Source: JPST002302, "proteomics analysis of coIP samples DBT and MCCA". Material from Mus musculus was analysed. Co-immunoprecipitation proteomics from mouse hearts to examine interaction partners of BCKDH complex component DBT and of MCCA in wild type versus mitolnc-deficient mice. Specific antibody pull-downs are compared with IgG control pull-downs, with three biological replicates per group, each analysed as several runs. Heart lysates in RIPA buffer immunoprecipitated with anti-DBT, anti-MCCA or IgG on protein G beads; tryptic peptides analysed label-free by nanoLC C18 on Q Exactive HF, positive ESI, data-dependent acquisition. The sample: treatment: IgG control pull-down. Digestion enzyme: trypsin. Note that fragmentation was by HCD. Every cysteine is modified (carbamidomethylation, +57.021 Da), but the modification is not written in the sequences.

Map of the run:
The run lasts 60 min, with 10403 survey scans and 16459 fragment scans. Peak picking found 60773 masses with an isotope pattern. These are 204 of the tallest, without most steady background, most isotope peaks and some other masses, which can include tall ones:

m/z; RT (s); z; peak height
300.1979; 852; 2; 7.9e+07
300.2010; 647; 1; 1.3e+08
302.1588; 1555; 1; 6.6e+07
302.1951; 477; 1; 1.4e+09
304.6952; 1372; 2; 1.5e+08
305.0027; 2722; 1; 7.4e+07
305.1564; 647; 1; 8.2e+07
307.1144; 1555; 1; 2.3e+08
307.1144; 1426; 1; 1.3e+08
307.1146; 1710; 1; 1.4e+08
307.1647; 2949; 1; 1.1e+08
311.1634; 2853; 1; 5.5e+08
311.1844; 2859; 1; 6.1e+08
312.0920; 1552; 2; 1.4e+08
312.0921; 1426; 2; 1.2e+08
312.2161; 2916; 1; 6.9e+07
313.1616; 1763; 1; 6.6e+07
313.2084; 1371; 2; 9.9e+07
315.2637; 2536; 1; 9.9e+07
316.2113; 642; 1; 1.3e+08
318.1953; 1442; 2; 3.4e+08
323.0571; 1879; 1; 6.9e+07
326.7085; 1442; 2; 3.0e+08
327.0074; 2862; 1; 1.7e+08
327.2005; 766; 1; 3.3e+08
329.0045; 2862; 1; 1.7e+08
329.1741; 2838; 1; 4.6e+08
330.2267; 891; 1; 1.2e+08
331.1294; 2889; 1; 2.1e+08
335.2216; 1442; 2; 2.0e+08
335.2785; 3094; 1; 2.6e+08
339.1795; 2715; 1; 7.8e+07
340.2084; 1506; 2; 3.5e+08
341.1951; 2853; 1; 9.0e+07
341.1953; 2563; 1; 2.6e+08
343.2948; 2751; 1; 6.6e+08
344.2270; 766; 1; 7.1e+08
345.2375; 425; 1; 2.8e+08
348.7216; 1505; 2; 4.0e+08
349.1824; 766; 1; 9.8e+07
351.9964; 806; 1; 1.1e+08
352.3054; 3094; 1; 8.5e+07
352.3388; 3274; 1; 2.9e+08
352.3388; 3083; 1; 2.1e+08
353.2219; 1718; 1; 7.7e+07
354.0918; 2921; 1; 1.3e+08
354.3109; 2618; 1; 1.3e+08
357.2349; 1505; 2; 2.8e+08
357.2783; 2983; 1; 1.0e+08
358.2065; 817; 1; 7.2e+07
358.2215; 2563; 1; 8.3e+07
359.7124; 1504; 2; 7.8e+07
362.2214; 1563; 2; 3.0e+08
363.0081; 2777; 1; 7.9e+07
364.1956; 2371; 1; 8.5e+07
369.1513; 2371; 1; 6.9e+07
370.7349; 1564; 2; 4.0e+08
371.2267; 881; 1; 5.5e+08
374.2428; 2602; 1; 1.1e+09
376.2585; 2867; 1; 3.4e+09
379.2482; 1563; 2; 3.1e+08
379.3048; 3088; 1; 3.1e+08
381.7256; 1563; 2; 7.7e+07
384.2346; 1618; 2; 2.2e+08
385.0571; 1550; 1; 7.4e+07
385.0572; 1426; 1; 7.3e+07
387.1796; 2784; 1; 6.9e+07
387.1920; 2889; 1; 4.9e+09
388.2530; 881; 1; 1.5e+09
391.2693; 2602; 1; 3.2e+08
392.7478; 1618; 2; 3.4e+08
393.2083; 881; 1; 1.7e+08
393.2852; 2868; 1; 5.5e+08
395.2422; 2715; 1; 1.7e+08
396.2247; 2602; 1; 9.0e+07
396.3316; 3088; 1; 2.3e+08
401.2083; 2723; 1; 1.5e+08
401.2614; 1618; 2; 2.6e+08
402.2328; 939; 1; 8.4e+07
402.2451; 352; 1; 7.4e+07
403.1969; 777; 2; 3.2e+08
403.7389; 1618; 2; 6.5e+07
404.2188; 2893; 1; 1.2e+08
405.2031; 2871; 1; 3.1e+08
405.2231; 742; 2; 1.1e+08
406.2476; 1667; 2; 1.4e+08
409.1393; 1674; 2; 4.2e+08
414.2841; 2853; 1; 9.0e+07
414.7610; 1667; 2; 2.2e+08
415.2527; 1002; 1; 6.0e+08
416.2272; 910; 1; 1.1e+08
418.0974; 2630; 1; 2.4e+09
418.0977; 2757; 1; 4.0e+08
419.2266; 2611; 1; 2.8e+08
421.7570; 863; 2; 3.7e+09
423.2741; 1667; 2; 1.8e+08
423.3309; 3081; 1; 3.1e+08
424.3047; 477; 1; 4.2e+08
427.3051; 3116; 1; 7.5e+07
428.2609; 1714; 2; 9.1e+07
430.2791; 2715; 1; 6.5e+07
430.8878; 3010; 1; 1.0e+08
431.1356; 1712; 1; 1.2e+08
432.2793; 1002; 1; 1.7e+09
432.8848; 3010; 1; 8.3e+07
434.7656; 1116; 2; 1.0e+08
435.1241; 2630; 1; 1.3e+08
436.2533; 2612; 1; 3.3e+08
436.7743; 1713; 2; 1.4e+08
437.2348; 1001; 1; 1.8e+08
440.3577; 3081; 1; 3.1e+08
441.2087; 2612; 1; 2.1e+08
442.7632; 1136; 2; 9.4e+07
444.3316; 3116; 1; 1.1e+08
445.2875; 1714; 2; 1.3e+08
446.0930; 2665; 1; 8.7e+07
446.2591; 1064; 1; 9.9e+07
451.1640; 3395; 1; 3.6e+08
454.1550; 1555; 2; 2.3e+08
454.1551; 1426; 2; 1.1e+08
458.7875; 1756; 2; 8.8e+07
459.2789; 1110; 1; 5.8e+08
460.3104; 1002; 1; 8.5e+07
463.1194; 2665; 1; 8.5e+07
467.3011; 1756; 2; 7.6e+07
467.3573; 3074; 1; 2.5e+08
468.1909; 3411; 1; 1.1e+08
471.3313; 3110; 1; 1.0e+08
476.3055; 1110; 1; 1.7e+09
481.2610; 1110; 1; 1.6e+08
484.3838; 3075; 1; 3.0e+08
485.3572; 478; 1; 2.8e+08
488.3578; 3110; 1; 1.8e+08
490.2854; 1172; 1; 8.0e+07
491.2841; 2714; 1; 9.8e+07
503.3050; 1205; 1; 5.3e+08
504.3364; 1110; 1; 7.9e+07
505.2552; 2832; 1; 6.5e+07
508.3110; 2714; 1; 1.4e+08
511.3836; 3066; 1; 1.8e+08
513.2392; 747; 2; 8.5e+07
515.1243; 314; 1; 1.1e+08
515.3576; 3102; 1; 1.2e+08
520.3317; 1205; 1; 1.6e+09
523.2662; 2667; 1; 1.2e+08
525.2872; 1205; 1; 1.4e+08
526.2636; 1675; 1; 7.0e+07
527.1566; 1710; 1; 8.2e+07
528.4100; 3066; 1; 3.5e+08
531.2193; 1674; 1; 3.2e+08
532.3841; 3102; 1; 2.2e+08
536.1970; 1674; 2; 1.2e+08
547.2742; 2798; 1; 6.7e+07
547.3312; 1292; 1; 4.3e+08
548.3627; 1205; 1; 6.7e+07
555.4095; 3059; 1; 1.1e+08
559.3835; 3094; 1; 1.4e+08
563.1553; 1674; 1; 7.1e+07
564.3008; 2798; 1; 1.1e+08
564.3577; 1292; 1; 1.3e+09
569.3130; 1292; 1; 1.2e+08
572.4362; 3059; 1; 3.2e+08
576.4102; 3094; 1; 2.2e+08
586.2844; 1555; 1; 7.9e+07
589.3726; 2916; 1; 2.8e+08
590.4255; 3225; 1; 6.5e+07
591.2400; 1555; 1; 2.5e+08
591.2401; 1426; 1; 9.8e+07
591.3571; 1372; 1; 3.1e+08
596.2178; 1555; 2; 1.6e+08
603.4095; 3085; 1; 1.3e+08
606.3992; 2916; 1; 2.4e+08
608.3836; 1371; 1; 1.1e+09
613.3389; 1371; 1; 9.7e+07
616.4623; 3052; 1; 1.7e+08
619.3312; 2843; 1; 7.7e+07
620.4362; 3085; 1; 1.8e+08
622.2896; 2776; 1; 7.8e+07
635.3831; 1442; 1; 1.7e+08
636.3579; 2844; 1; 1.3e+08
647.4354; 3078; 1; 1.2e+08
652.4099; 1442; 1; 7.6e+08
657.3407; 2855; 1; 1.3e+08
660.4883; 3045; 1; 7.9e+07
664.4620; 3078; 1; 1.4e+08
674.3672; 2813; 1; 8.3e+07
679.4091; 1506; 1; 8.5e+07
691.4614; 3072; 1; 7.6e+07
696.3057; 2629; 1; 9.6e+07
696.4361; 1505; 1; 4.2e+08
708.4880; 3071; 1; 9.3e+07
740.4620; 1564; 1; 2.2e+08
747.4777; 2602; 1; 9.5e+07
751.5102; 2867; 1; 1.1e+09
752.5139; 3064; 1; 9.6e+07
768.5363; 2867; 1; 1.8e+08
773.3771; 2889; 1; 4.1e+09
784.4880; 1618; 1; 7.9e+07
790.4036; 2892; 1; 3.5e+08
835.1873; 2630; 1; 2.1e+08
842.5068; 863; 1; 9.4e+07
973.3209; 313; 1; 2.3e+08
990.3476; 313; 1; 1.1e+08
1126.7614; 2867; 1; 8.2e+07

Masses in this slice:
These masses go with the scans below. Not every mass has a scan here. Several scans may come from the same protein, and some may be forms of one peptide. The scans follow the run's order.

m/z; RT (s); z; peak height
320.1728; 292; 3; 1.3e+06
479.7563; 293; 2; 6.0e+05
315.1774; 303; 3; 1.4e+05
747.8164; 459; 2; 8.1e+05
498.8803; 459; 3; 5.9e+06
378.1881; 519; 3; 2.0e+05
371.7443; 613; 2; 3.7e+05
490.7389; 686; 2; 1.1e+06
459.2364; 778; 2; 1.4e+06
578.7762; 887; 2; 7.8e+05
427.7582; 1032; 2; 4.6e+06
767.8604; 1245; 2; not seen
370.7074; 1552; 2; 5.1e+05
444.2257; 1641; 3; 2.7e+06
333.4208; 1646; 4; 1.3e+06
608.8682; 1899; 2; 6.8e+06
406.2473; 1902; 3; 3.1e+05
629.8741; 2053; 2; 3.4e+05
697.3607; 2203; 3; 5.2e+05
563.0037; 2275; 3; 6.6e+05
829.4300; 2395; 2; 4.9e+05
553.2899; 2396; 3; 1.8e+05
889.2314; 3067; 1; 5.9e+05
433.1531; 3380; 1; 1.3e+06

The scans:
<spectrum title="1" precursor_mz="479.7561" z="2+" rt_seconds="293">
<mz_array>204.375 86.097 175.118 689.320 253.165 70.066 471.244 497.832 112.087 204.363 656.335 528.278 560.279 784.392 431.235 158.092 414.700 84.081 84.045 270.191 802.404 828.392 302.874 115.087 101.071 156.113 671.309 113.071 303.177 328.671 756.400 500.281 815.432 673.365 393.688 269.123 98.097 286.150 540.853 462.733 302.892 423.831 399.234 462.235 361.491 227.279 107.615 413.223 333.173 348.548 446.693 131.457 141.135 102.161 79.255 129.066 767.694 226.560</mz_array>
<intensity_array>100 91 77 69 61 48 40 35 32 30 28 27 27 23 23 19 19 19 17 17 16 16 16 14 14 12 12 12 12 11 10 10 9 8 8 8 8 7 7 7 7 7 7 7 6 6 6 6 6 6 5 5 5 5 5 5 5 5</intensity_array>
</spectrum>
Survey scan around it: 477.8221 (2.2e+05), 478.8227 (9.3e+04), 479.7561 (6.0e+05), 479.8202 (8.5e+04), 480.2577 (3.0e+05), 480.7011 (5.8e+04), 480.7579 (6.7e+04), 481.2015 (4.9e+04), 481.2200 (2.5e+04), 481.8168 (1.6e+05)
Putative peptide: LREEQQR
Match confidence: 0.98
From: Plectin (Plec, Q9QXS1) (or a close relative)
Interpreted peaks: E-18 immonium at 84.045; L/I immonium at 86.097; Q immonium at 101.071; R-17 immonium at 112.087; y1-17 at 158.092; y1 at 175.118; b2-17 at 253.165; b2 at 270.191; y2-17 at 286.150; y2 at 303.177; b5(2+) at 328.671; b3 at 399.234; y3-18 at 413.223; y6-17(2+) at 414.700; y3 at 431.235; precursor-17(2+) at 471.244; a4 at 500.281; b4 at 528.278; y4 at 560.279; b5 at 656.335; y5-18 at 671.309; y5 at 689.320; a6 at 756.400; b6 at 784.392; y6-17 at 828.392

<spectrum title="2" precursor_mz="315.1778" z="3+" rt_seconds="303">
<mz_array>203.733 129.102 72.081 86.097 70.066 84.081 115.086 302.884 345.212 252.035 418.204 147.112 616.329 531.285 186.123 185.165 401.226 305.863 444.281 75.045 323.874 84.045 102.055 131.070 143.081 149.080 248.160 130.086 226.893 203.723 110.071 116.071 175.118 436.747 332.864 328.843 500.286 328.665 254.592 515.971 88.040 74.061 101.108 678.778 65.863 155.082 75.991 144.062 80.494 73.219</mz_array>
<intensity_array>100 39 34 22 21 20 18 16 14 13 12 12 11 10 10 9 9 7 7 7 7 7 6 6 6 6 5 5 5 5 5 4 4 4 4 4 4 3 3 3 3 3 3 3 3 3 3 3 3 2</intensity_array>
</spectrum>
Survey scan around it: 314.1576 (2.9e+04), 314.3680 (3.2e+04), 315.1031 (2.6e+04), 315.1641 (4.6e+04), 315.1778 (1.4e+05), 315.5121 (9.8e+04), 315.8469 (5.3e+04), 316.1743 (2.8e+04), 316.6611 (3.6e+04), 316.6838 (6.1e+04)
Putative peptide: AAGKGDVPTK
Match confidence: 0.99
From: Large ribosomal subunit protein eL8 (Rpl7a, P12970)
Interpreted peaks: P immonium at 70.066; V immonium at 72.081; y1(2+) at 74.061; K-17 immonium at 84.081; D immonium at 88.040; K immonium at 101.108; a2 at 115.086; y2-17(2+) at 116.071; y1-18 at 129.102; y1-17 at 130.086; b2 at 143.081; y1 at 147.112; y2 at 248.160; y3 at 345.212; y8(2+) at 401.226; y9(2+) at 436.747; y4 at 444.281; y6 at 616.329

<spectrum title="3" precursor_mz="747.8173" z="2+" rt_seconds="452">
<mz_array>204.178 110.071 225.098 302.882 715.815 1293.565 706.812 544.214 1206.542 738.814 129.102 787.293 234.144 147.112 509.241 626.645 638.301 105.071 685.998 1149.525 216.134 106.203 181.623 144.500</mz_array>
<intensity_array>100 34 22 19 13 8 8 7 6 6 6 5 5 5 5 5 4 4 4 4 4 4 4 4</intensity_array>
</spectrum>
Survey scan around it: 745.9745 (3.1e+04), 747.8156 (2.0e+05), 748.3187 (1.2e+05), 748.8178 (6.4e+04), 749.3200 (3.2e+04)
Putative peptide: HSGDFGADAQGAM[Oxidation]SK
Match confidence: 0.90
From: Myoglobin (Mb, P04247)
Interpreted peaks: H immonium at 110.071; y1-18 at 129.102; y1 at 147.112; y2-18 at 216.134; b2 at 225.098; y2 at 234.144; y5 at 509.241; b5 at 544.214; precursor-64(2+) at 715.815; precursor-18(2+) at 738.814; b8 at 787.293; y13-64 at 1206.542; y14-64 at 1293.565

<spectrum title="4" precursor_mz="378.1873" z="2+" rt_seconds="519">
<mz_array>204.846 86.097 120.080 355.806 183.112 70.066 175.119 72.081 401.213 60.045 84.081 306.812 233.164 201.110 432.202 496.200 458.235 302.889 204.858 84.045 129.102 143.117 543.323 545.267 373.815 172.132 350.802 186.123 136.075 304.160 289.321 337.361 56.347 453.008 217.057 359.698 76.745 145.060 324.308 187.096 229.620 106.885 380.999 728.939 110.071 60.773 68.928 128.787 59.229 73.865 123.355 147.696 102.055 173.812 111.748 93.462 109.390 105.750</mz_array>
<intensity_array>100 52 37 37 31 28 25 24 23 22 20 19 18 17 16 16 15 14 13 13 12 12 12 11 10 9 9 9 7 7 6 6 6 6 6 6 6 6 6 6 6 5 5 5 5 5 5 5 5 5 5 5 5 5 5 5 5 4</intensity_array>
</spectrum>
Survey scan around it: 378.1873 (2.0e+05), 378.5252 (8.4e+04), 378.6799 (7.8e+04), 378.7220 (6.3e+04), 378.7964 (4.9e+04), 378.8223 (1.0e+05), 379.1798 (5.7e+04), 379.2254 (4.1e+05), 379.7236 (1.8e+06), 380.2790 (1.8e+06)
Putative peptide: [Gln->pyro-Glu]-QVSGPER
Match confidence: 0.85
Other contenders: something else, probability 0.15
From: Alpha-crystallin B chain (Cryab, P23927)
Interpreted peaks: S immonium at 60.045; P immonium at 70.066; V immonium at 72.081; a1 at 84.045; E immonium at 102.055; y1 at 175.119; a2 at 183.112; y4(2+) at 229.620; y2 at 304.160; y3 at 401.213; y4 at 458.235; y5 at 545.267

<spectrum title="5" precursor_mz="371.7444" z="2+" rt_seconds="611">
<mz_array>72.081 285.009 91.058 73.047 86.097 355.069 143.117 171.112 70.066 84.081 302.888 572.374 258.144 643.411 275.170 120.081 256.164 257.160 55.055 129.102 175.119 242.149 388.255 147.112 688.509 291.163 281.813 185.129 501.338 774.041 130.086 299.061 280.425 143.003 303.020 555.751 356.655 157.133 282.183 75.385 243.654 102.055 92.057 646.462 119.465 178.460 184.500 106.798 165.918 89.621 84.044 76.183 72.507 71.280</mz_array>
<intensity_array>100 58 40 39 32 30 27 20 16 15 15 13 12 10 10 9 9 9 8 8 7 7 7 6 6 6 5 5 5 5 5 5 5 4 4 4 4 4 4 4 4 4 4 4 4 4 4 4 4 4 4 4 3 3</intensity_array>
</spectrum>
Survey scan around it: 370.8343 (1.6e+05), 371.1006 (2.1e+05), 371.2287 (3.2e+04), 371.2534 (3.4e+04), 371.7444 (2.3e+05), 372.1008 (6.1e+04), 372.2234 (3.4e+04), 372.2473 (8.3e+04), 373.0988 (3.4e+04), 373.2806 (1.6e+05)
Putative peptide: VAAILGAK
Match confidence: 0.99
From: OTU domain-containing protein 6A (Otud6a, Q6IE21)
Interpreted peaks: V immonium at 72.081; K-17 immonium at 84.081; L/I immonium at 86.097; y1-18 at 129.102; y1-17 at 130.086; a2 at 143.117; y1 at 147.112; internal-AI-28 at 157.133; b2 at 171.112; internal-AI at 185.129; b3 at 242.149; internal-AAI at 256.164; y3-18 at 257.160; y3-17 at 258.144; y3 at 275.170; y4 at 388.255; y5 at 501.338; y6 at 572.374; y7 at 643.411

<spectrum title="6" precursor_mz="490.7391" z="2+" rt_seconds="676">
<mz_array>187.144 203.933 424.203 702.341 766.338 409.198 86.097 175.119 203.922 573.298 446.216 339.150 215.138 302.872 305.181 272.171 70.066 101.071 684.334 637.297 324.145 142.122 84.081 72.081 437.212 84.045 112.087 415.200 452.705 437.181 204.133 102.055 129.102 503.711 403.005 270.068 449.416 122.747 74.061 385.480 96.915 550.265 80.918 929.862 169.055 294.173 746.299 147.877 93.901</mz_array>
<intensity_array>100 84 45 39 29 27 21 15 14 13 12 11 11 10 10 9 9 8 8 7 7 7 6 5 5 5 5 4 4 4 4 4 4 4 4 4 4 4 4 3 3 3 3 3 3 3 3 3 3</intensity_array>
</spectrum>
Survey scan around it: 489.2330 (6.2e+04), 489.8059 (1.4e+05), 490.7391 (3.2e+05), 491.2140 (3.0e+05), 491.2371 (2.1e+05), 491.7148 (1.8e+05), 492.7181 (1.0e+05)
Putative peptide: TIESLM[Oxidation]DR
Match confidence: 0.99
From: Small ribosomal subunit protein bS6m (Mrps6, P58064)
Interpreted peaks: a1 at 74.061; E-18 immonium at 84.045; L/I immonium at 86.097; E immonium at 102.055; R-17 immonium at 112.087; y1 at 175.119; a2 at 187.144; b2 at 215.138; y3 at 437.181; y4 at 550.265; y5-64 at 573.298; y5 at 637.297; y6-64 at 702.341; y6 at 766.338

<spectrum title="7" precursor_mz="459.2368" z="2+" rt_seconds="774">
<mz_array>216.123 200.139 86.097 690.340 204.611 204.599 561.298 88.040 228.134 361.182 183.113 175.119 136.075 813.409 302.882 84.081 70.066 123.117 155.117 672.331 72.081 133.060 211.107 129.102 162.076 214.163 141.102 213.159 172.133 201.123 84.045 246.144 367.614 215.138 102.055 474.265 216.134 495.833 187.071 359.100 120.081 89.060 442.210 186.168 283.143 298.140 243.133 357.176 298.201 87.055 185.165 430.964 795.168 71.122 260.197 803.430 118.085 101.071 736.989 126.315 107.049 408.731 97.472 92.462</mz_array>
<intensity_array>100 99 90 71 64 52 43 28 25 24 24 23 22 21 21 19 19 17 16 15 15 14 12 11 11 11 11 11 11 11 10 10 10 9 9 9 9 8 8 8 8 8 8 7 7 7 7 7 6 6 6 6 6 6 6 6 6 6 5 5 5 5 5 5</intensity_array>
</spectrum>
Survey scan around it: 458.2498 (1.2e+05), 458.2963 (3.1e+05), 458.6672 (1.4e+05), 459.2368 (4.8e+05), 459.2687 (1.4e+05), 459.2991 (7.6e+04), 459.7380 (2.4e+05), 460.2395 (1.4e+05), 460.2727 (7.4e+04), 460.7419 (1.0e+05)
Putative peptide: NLESLGER
Match confidence: 0.99
From: Small ribosomal subunit protein bS6m (Mrps6, P58064)
Interpreted peaks: E-18 immonium at 84.045; L/I immonium at 86.097; a1 at 87.055; E immonium at 102.055; y1 at 175.119; a2 at 200.139; b2-17 at 211.107; b2 at 228.134; b3 at 357.176; y3 at 361.182; y4 at 474.265; y5 at 561.298; y6-18 at 672.331; y6 at 690.340; y7 at 803.430

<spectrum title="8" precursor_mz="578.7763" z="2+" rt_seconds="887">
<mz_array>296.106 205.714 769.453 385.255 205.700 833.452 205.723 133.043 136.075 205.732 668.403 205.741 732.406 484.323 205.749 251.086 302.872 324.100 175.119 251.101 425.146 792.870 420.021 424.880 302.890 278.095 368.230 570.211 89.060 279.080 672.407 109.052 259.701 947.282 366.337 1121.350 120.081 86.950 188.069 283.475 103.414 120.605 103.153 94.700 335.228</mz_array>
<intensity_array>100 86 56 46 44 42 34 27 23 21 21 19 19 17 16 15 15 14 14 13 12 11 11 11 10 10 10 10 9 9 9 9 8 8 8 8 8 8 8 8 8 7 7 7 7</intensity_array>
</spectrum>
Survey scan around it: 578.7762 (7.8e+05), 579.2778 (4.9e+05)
Putative peptide: CYTTM[Oxidation]VPLR
Match confidence: 0.99
From: Immunoglobulin J chain (Jchain, P01592)
Interpreted peaks: a1 at 133.043; Y immonium at 136.075; y1 at 175.119; a2 at 296.106; b2 at 324.100; y3-17 at 368.230; y3 at 385.255; b3 at 425.146; y4 at 484.323; y6-64 at 668.403; y6 at 732.406; y7-64 at 769.453; y7 at 833.452

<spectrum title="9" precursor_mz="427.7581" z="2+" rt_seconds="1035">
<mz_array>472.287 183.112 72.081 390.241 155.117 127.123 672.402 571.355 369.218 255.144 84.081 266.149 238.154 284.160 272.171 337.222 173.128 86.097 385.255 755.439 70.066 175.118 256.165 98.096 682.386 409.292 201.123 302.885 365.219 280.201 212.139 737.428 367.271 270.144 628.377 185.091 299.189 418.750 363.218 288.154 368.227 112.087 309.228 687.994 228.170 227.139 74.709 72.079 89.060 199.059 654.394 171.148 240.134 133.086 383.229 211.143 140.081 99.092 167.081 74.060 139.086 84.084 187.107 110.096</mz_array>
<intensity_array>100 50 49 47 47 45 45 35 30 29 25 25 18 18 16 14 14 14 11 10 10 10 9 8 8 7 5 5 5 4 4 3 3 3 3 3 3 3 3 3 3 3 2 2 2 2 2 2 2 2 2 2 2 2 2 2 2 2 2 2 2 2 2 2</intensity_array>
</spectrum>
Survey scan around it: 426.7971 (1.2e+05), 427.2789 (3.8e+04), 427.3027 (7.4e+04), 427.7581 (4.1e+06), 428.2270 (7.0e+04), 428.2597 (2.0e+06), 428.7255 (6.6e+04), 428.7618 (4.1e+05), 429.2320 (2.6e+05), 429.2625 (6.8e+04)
Putative peptide: VSPVLSPR
Match confidence: 0.40
Other contenders: something else, probability 0.60
Interpreted peaks: P immonium at 70.066; V immonium at 72.081; L/I immonium at 86.097; R-17 immonium at 112.087; internal-SP-18 at 167.081; internal-LS-28 at 173.128; y1 at 175.118; internal-LS-18 at 183.112; internal-SP at 185.091; b2 at 187.107; internal-LS at 201.123; y2-17 at 255.144; a3 at 256.165; b3-18 at 266.149; y2 at 272.171; b3 at 284.160; b4-18 at 365.219; y7-18(2+) at 369.218; b4 at 383.229; precursor-18(2+) at 418.750; y4 at 472.287; y5 at 571.355; y7-18 at 737.428; y7 at 755.439

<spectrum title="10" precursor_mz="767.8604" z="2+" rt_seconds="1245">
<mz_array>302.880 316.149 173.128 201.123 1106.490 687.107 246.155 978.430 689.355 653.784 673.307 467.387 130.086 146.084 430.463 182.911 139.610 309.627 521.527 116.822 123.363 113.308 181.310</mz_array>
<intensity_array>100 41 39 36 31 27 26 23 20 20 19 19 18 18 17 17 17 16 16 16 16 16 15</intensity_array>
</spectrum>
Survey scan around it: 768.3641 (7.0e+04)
Putative peptide: SLDIQCEQLSDAR
Match confidence: 0.99
From: Ribonuclease inhibitor (Rnh1, Q91VI7)
Interpreted peaks: a2 at 173.128; b2 at 201.123; y2 at 246.155; b3 at 316.149; y6 at 689.355; y8 at 978.430; y9 at 1106.490

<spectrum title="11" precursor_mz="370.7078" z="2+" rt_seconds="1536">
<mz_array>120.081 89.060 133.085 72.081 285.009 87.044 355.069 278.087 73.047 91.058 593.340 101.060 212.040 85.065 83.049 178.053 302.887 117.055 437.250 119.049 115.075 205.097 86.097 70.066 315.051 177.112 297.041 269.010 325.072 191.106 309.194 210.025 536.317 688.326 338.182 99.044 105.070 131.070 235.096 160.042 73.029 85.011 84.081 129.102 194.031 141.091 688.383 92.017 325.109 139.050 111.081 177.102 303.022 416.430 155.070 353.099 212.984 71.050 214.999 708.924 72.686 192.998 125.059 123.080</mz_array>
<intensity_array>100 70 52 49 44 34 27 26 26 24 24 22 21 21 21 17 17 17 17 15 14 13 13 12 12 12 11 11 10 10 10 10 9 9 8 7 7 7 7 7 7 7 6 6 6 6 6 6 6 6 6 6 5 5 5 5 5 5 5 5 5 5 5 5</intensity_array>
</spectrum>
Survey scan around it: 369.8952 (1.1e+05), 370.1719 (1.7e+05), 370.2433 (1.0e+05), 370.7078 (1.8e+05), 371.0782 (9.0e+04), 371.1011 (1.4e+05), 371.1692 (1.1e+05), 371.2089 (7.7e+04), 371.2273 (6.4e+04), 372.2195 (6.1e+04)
Putative peptide: no peptide assigned

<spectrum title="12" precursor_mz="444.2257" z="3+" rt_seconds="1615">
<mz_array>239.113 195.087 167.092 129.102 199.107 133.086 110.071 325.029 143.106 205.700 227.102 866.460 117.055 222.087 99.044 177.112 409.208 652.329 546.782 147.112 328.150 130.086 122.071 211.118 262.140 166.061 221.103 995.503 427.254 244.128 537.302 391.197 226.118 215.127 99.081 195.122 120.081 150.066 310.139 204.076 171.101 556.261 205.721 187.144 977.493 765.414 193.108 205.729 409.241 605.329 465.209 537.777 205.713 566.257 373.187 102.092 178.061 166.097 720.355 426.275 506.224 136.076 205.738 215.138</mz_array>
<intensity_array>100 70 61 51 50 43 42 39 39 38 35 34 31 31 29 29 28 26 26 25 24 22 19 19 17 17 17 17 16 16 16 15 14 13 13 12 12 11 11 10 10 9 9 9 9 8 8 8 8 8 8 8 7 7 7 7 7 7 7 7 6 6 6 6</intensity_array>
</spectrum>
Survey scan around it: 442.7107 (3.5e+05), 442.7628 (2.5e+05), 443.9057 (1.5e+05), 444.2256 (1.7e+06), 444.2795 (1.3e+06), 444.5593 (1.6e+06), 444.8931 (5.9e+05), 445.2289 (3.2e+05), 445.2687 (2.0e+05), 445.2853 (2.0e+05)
Putative peptide: THPETLDKFDK
Match confidence: 0.99
From: Myoglobin (Mb, P04247)
Interpreted peaks: H immonium at 110.071; F immonium at 120.081; y1-18 at 129.102; y1-17 at 130.086; y1 at 147.112; a2 at 211.118; b2-18 at 221.103; b2 at 239.113; y2-18 at 244.128; y2 at 262.140; internal-PET-18 at 310.139; internal-PET at 328.150; y3-18 at 391.197; y3 at 409.208; b4 at 465.209; internal-DKFD at 506.224; y4 at 537.302; y9-18(2+) at 537.777; y9(2+) at 546.782; internal-PETLD at 556.261; b5 at 566.257; y5 at 652.329; y6 at 765.414; y7 at 866.460; y8-18 at 977.493; y8 at 995.503

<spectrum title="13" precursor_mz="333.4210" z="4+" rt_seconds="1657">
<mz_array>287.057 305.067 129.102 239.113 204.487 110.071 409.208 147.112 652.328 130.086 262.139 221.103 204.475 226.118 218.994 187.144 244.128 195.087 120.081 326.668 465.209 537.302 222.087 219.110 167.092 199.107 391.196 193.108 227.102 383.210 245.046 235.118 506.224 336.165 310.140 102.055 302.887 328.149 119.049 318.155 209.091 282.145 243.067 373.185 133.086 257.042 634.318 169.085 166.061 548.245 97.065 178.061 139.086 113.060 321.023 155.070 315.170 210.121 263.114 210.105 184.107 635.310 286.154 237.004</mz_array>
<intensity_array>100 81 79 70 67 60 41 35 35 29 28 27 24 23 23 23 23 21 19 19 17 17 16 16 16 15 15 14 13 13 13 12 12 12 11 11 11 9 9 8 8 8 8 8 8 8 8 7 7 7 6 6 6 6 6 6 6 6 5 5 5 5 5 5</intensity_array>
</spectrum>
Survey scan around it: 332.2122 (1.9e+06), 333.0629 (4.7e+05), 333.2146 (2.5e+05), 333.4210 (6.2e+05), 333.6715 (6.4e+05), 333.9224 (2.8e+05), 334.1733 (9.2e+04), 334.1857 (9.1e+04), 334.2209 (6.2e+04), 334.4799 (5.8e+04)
The same neutral mass as scan 12, at another charge. Shared peaks include scan 12's b2, b4, y1, y2, y3, y4 and y5.
Putative peptide: THPETLDKFDK
Match confidence: 0.99
From: Myoglobin (Mb, P04247)
Interpreted peaks: E immonium at 102.055; H immonium at 110.071; F immonium at 120.081; y1-18 at 129.102; y1-17 at 130.086; y1 at 147.112; b2-18 at 221.103; b2 at 239.113; y2-18 at 244.128; y2 at 262.139; internal-PET-18 at 310.140; b3-18 at 318.155; y5(2+) at 326.668; internal-PET at 328.149; b3 at 336.165; y6(2+) at 383.210; y3-18 at 391.196; y3 at 409.208; b4 at 465.209; internal-DKFD at 506.224; y4 at 537.302; b5-18 at 548.245; y5-18 at 634.318; y5 at 652.328

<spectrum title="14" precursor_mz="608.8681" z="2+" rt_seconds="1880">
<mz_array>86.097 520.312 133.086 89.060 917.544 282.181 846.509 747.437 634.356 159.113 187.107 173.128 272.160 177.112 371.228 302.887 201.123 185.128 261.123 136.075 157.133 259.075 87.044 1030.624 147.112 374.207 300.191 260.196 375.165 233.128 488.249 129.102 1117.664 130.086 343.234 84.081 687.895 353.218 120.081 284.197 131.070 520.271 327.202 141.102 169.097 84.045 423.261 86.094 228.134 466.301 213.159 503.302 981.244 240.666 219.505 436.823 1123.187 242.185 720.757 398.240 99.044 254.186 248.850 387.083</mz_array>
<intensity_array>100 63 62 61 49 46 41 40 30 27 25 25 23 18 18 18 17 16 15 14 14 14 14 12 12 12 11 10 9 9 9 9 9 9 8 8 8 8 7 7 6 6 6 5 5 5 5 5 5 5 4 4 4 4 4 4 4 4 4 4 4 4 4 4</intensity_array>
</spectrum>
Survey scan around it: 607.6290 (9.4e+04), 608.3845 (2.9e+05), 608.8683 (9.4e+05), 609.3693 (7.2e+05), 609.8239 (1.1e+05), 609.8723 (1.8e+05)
Putative peptide: VSLAVLNPYIK
Match confidence: 0.99
From: ATP synthase peripheral stalk subunit OSCP, mitochondrial (Atp5po, Q9DB20)
Interpreted peaks: K-17 immonium at 84.081; L/I immonium at 86.097; y1-18 at 129.102; y1-17 at 130.086; Y immonium at 136.075; y1 at 147.112; internal-LA-28 at 157.133; a2 at 159.113; b2-18 at 169.097; internal-SL-28 at 173.128; internal-LA at 185.128; b2 at 187.107; internal-SL at 201.123; internal-VL at 213.159; internal-LN at 228.134; internal-PY-28 at 233.128; y2-18 at 242.185; y2 at 260.196; internal-PY at 261.123; internal-SLA at 272.160; b3-18 at 282.181; internal-LAV at 284.197; b3 at 300.191; internal-VLN at 327.202; a4 at 343.234; b4-18 at 353.218; b4 at 371.228; internal-PYI at 374.207; internal-NPY at 375.165; internal-AVLN at 398.240; y3 at 423.261; internal-LNPY at 488.249; y4 at 520.312; y5 at 634.356; y6 at 747.437; y7 at 846.509; y8 at 917.544; y9 at 1030.624; y10 at 1117.664

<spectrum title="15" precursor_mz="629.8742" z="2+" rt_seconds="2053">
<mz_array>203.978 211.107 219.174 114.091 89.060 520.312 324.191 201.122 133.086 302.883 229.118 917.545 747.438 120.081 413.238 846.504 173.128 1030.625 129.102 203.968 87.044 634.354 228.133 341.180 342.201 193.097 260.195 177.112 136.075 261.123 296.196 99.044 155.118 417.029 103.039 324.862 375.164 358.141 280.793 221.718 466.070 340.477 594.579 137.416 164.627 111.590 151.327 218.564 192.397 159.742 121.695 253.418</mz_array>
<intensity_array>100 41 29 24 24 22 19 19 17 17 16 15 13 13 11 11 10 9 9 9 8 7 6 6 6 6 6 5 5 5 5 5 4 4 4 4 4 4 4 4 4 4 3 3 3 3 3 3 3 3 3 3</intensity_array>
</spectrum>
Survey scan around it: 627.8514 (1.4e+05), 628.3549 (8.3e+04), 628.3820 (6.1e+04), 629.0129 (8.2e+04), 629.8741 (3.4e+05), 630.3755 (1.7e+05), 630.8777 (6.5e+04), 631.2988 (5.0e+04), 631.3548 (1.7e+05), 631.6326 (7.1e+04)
Relative to scan 14, the neutral mass is about 42.01 Da heavier. The peaks in common include scan 14's y2, y4, y5, y6, y7, y8 and y9. Shifted by that mass: scan 14's b2 to 229.118, b3 to 342.201, b4 to 413.238.
Putative peptide: [Acetyl]-VSLAVLNPYIK
Match confidence: 0.85
Other contenders: something else, probability 0.15
From: ATP synthase peripheral stalk subunit OSCP, mitochondrial (Atp5po, Q9DB20)
Interpreted peaks: a1 at 114.091; y1-18 at 129.102; Y immonium at 136.075; a2 at 201.122; b2-18 at 211.107; b2 at 229.118; y2 at 260.195; b3-18 at 324.191; b3 at 342.201; internal-NPY at 375.164; b4 at 413.238; y4 at 520.312; y5 at 634.354; y6 at 747.438; y7 at 846.504; y8 at 917.545; y9 at 1030.625

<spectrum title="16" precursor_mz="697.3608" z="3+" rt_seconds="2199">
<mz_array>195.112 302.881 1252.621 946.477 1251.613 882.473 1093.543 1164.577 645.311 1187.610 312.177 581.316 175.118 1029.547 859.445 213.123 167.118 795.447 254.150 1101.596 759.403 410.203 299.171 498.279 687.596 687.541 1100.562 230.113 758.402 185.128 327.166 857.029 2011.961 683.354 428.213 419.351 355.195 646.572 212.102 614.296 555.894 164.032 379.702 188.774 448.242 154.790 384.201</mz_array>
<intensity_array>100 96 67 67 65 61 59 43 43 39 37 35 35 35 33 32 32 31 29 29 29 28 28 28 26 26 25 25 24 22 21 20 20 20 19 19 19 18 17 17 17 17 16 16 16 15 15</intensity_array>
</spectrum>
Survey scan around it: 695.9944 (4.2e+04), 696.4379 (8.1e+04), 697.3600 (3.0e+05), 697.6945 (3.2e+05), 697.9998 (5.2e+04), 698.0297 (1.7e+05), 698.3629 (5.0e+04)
Putative peptide: [Acetyl]-LGNTQGIISAFSTIM[Oxidation]SVHR
Match confidence: 0.90
From: ATP synthase peripheral stalk subunit OSCP, mitochondrial (Atp5po, Q9DB20)
Interpreted peaks: y1 at 175.118; a2 at 185.128; b2-18 at 195.112; internal-TQ-18 at 212.102; b2 at 213.123; internal-TQ at 230.113; a3 at 299.171; y2 at 312.177; b3 at 327.166; y6(2+) at 379.702; b4-18 at 410.203; b4 at 428.213; y4 at 498.279; y5-64 at 581.316; y5 at 645.311; y6 at 758.402; y7-64 at 795.447; y7 at 859.445; y8-64 at 882.473; y8 at 946.477; y9-64 at 1029.547; y9 at 1093.543; y10 at 1164.577; y11-64 at 1187.610; y11 at 1251.613; y11 13C at 1252.621

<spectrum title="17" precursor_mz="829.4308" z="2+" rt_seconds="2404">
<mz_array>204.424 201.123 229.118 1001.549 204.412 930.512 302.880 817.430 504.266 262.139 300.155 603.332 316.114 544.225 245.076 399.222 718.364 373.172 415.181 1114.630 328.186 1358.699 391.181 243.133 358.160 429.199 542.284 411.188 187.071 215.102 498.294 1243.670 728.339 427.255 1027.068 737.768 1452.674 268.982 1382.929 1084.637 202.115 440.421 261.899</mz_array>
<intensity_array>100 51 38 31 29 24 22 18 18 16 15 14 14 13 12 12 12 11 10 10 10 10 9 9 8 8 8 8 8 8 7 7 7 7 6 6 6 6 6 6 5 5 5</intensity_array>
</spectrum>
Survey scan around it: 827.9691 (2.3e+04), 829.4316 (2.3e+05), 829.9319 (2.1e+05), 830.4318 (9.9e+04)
Putative peptide: [Formyl]-SLADELALVDVLEDK
Match confidence: 0.85
Other contenders: something else, probability 0.15
From: L-lactate dehydrogenase B chain (Ldhb, P16125)
Interpreted peaks: internal-AD at 187.071; a2 at 201.123; internal-VD at 215.102; b2 at 229.118; internal-EL at 243.133; internal-DE at 245.076; y2 at 262.139; b3 at 300.155; internal-ADE at 316.114; internal-LVD at 328.186; internal-DEL at 358.160; y3-18 at 373.172; y3 at 391.181; internal-ALVD at 399.222; b4 at 415.181; internal-ELAL at 427.255; internal-LADE at 429.199; y4 at 504.266; b5 at 544.225; y5 at 603.332; y6 at 718.364; b7 at 728.339; y7 at 817.430; y8 at 930.512; y9 at 1001.549; y10 at 1114.630; y11 at 1243.670; y12 at 1358.699

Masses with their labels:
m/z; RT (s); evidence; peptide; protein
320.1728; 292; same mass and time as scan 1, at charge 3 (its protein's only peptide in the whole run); LREEQQR; Plec (or a close relative) (rests on one peptide)
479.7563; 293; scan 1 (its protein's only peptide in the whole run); LREEQQR; Plec (or a close relative) (rests on one peptide)
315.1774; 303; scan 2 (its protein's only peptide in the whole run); AAGKGDVPTK; Rpl7a (rests on one peptide)
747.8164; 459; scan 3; HSGDFGADAQGAM[Oxidation]SK; Mb
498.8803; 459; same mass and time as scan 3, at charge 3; HSGDFGADAQGAM[Oxidation]SK; Mb
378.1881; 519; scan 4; [Gln->pyro-Glu]-QVSGPER; Cryab
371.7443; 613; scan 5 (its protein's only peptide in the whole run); VAAILGAK; Otud6a (rests on one peptide)
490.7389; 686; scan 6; TIESLM[Oxidation]DR; Mrps6
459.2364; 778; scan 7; NLESLGER; Mrps6
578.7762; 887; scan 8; CYTTM[Oxidation]VPLR; Jchain
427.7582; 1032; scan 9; VSPVLSPR (only a guess); -
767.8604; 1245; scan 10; SLDIQCEQLSDAR; Rnh1
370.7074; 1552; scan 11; unassigned; -
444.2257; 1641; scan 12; THPETLDKFDK; Mb
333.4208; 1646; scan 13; THPETLDKFDK; Mb
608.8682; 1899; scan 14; VSLAVLNPYIK; Atp5po
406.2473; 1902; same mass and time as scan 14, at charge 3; VSLAVLNPYIK; Atp5po
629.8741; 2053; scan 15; [Acetyl]-VSLAVLNPYIK; Atp5po
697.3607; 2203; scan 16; [Acetyl]-LGNTQGIISAFSTIM[Oxidation]SVHR; Atp5po
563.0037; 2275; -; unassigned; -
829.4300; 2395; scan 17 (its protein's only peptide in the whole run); [Formyl]-SLADELALVDVLEDK; Ldhb (rests on one peptide)
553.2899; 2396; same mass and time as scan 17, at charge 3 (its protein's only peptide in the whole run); [Formyl]-SLADELALVDVLEDK; Ldhb (rests on one peptide)
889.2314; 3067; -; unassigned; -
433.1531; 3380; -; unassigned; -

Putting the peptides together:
- Scans 3, 12 and 13: 2 peptides of Myoglobin (Mb, P04247). These scans cover residues 36-46 and 120-134 of its 154 residues.
- Scans 6 and 7: 2 peptides of Small ribosomal subunit protein bS6m (Mrps6, P58064). These scans cover residues 25-32 and 38-45 of its 125 residues.
- Scans 14, 15 and 16: 2 peptides of ATP synthase peripheral stalk subunit OSCP, mitochondrial (Atp5po, Q9DB20). These scans cover residues 74-84 and 118-136 of its 213 residues.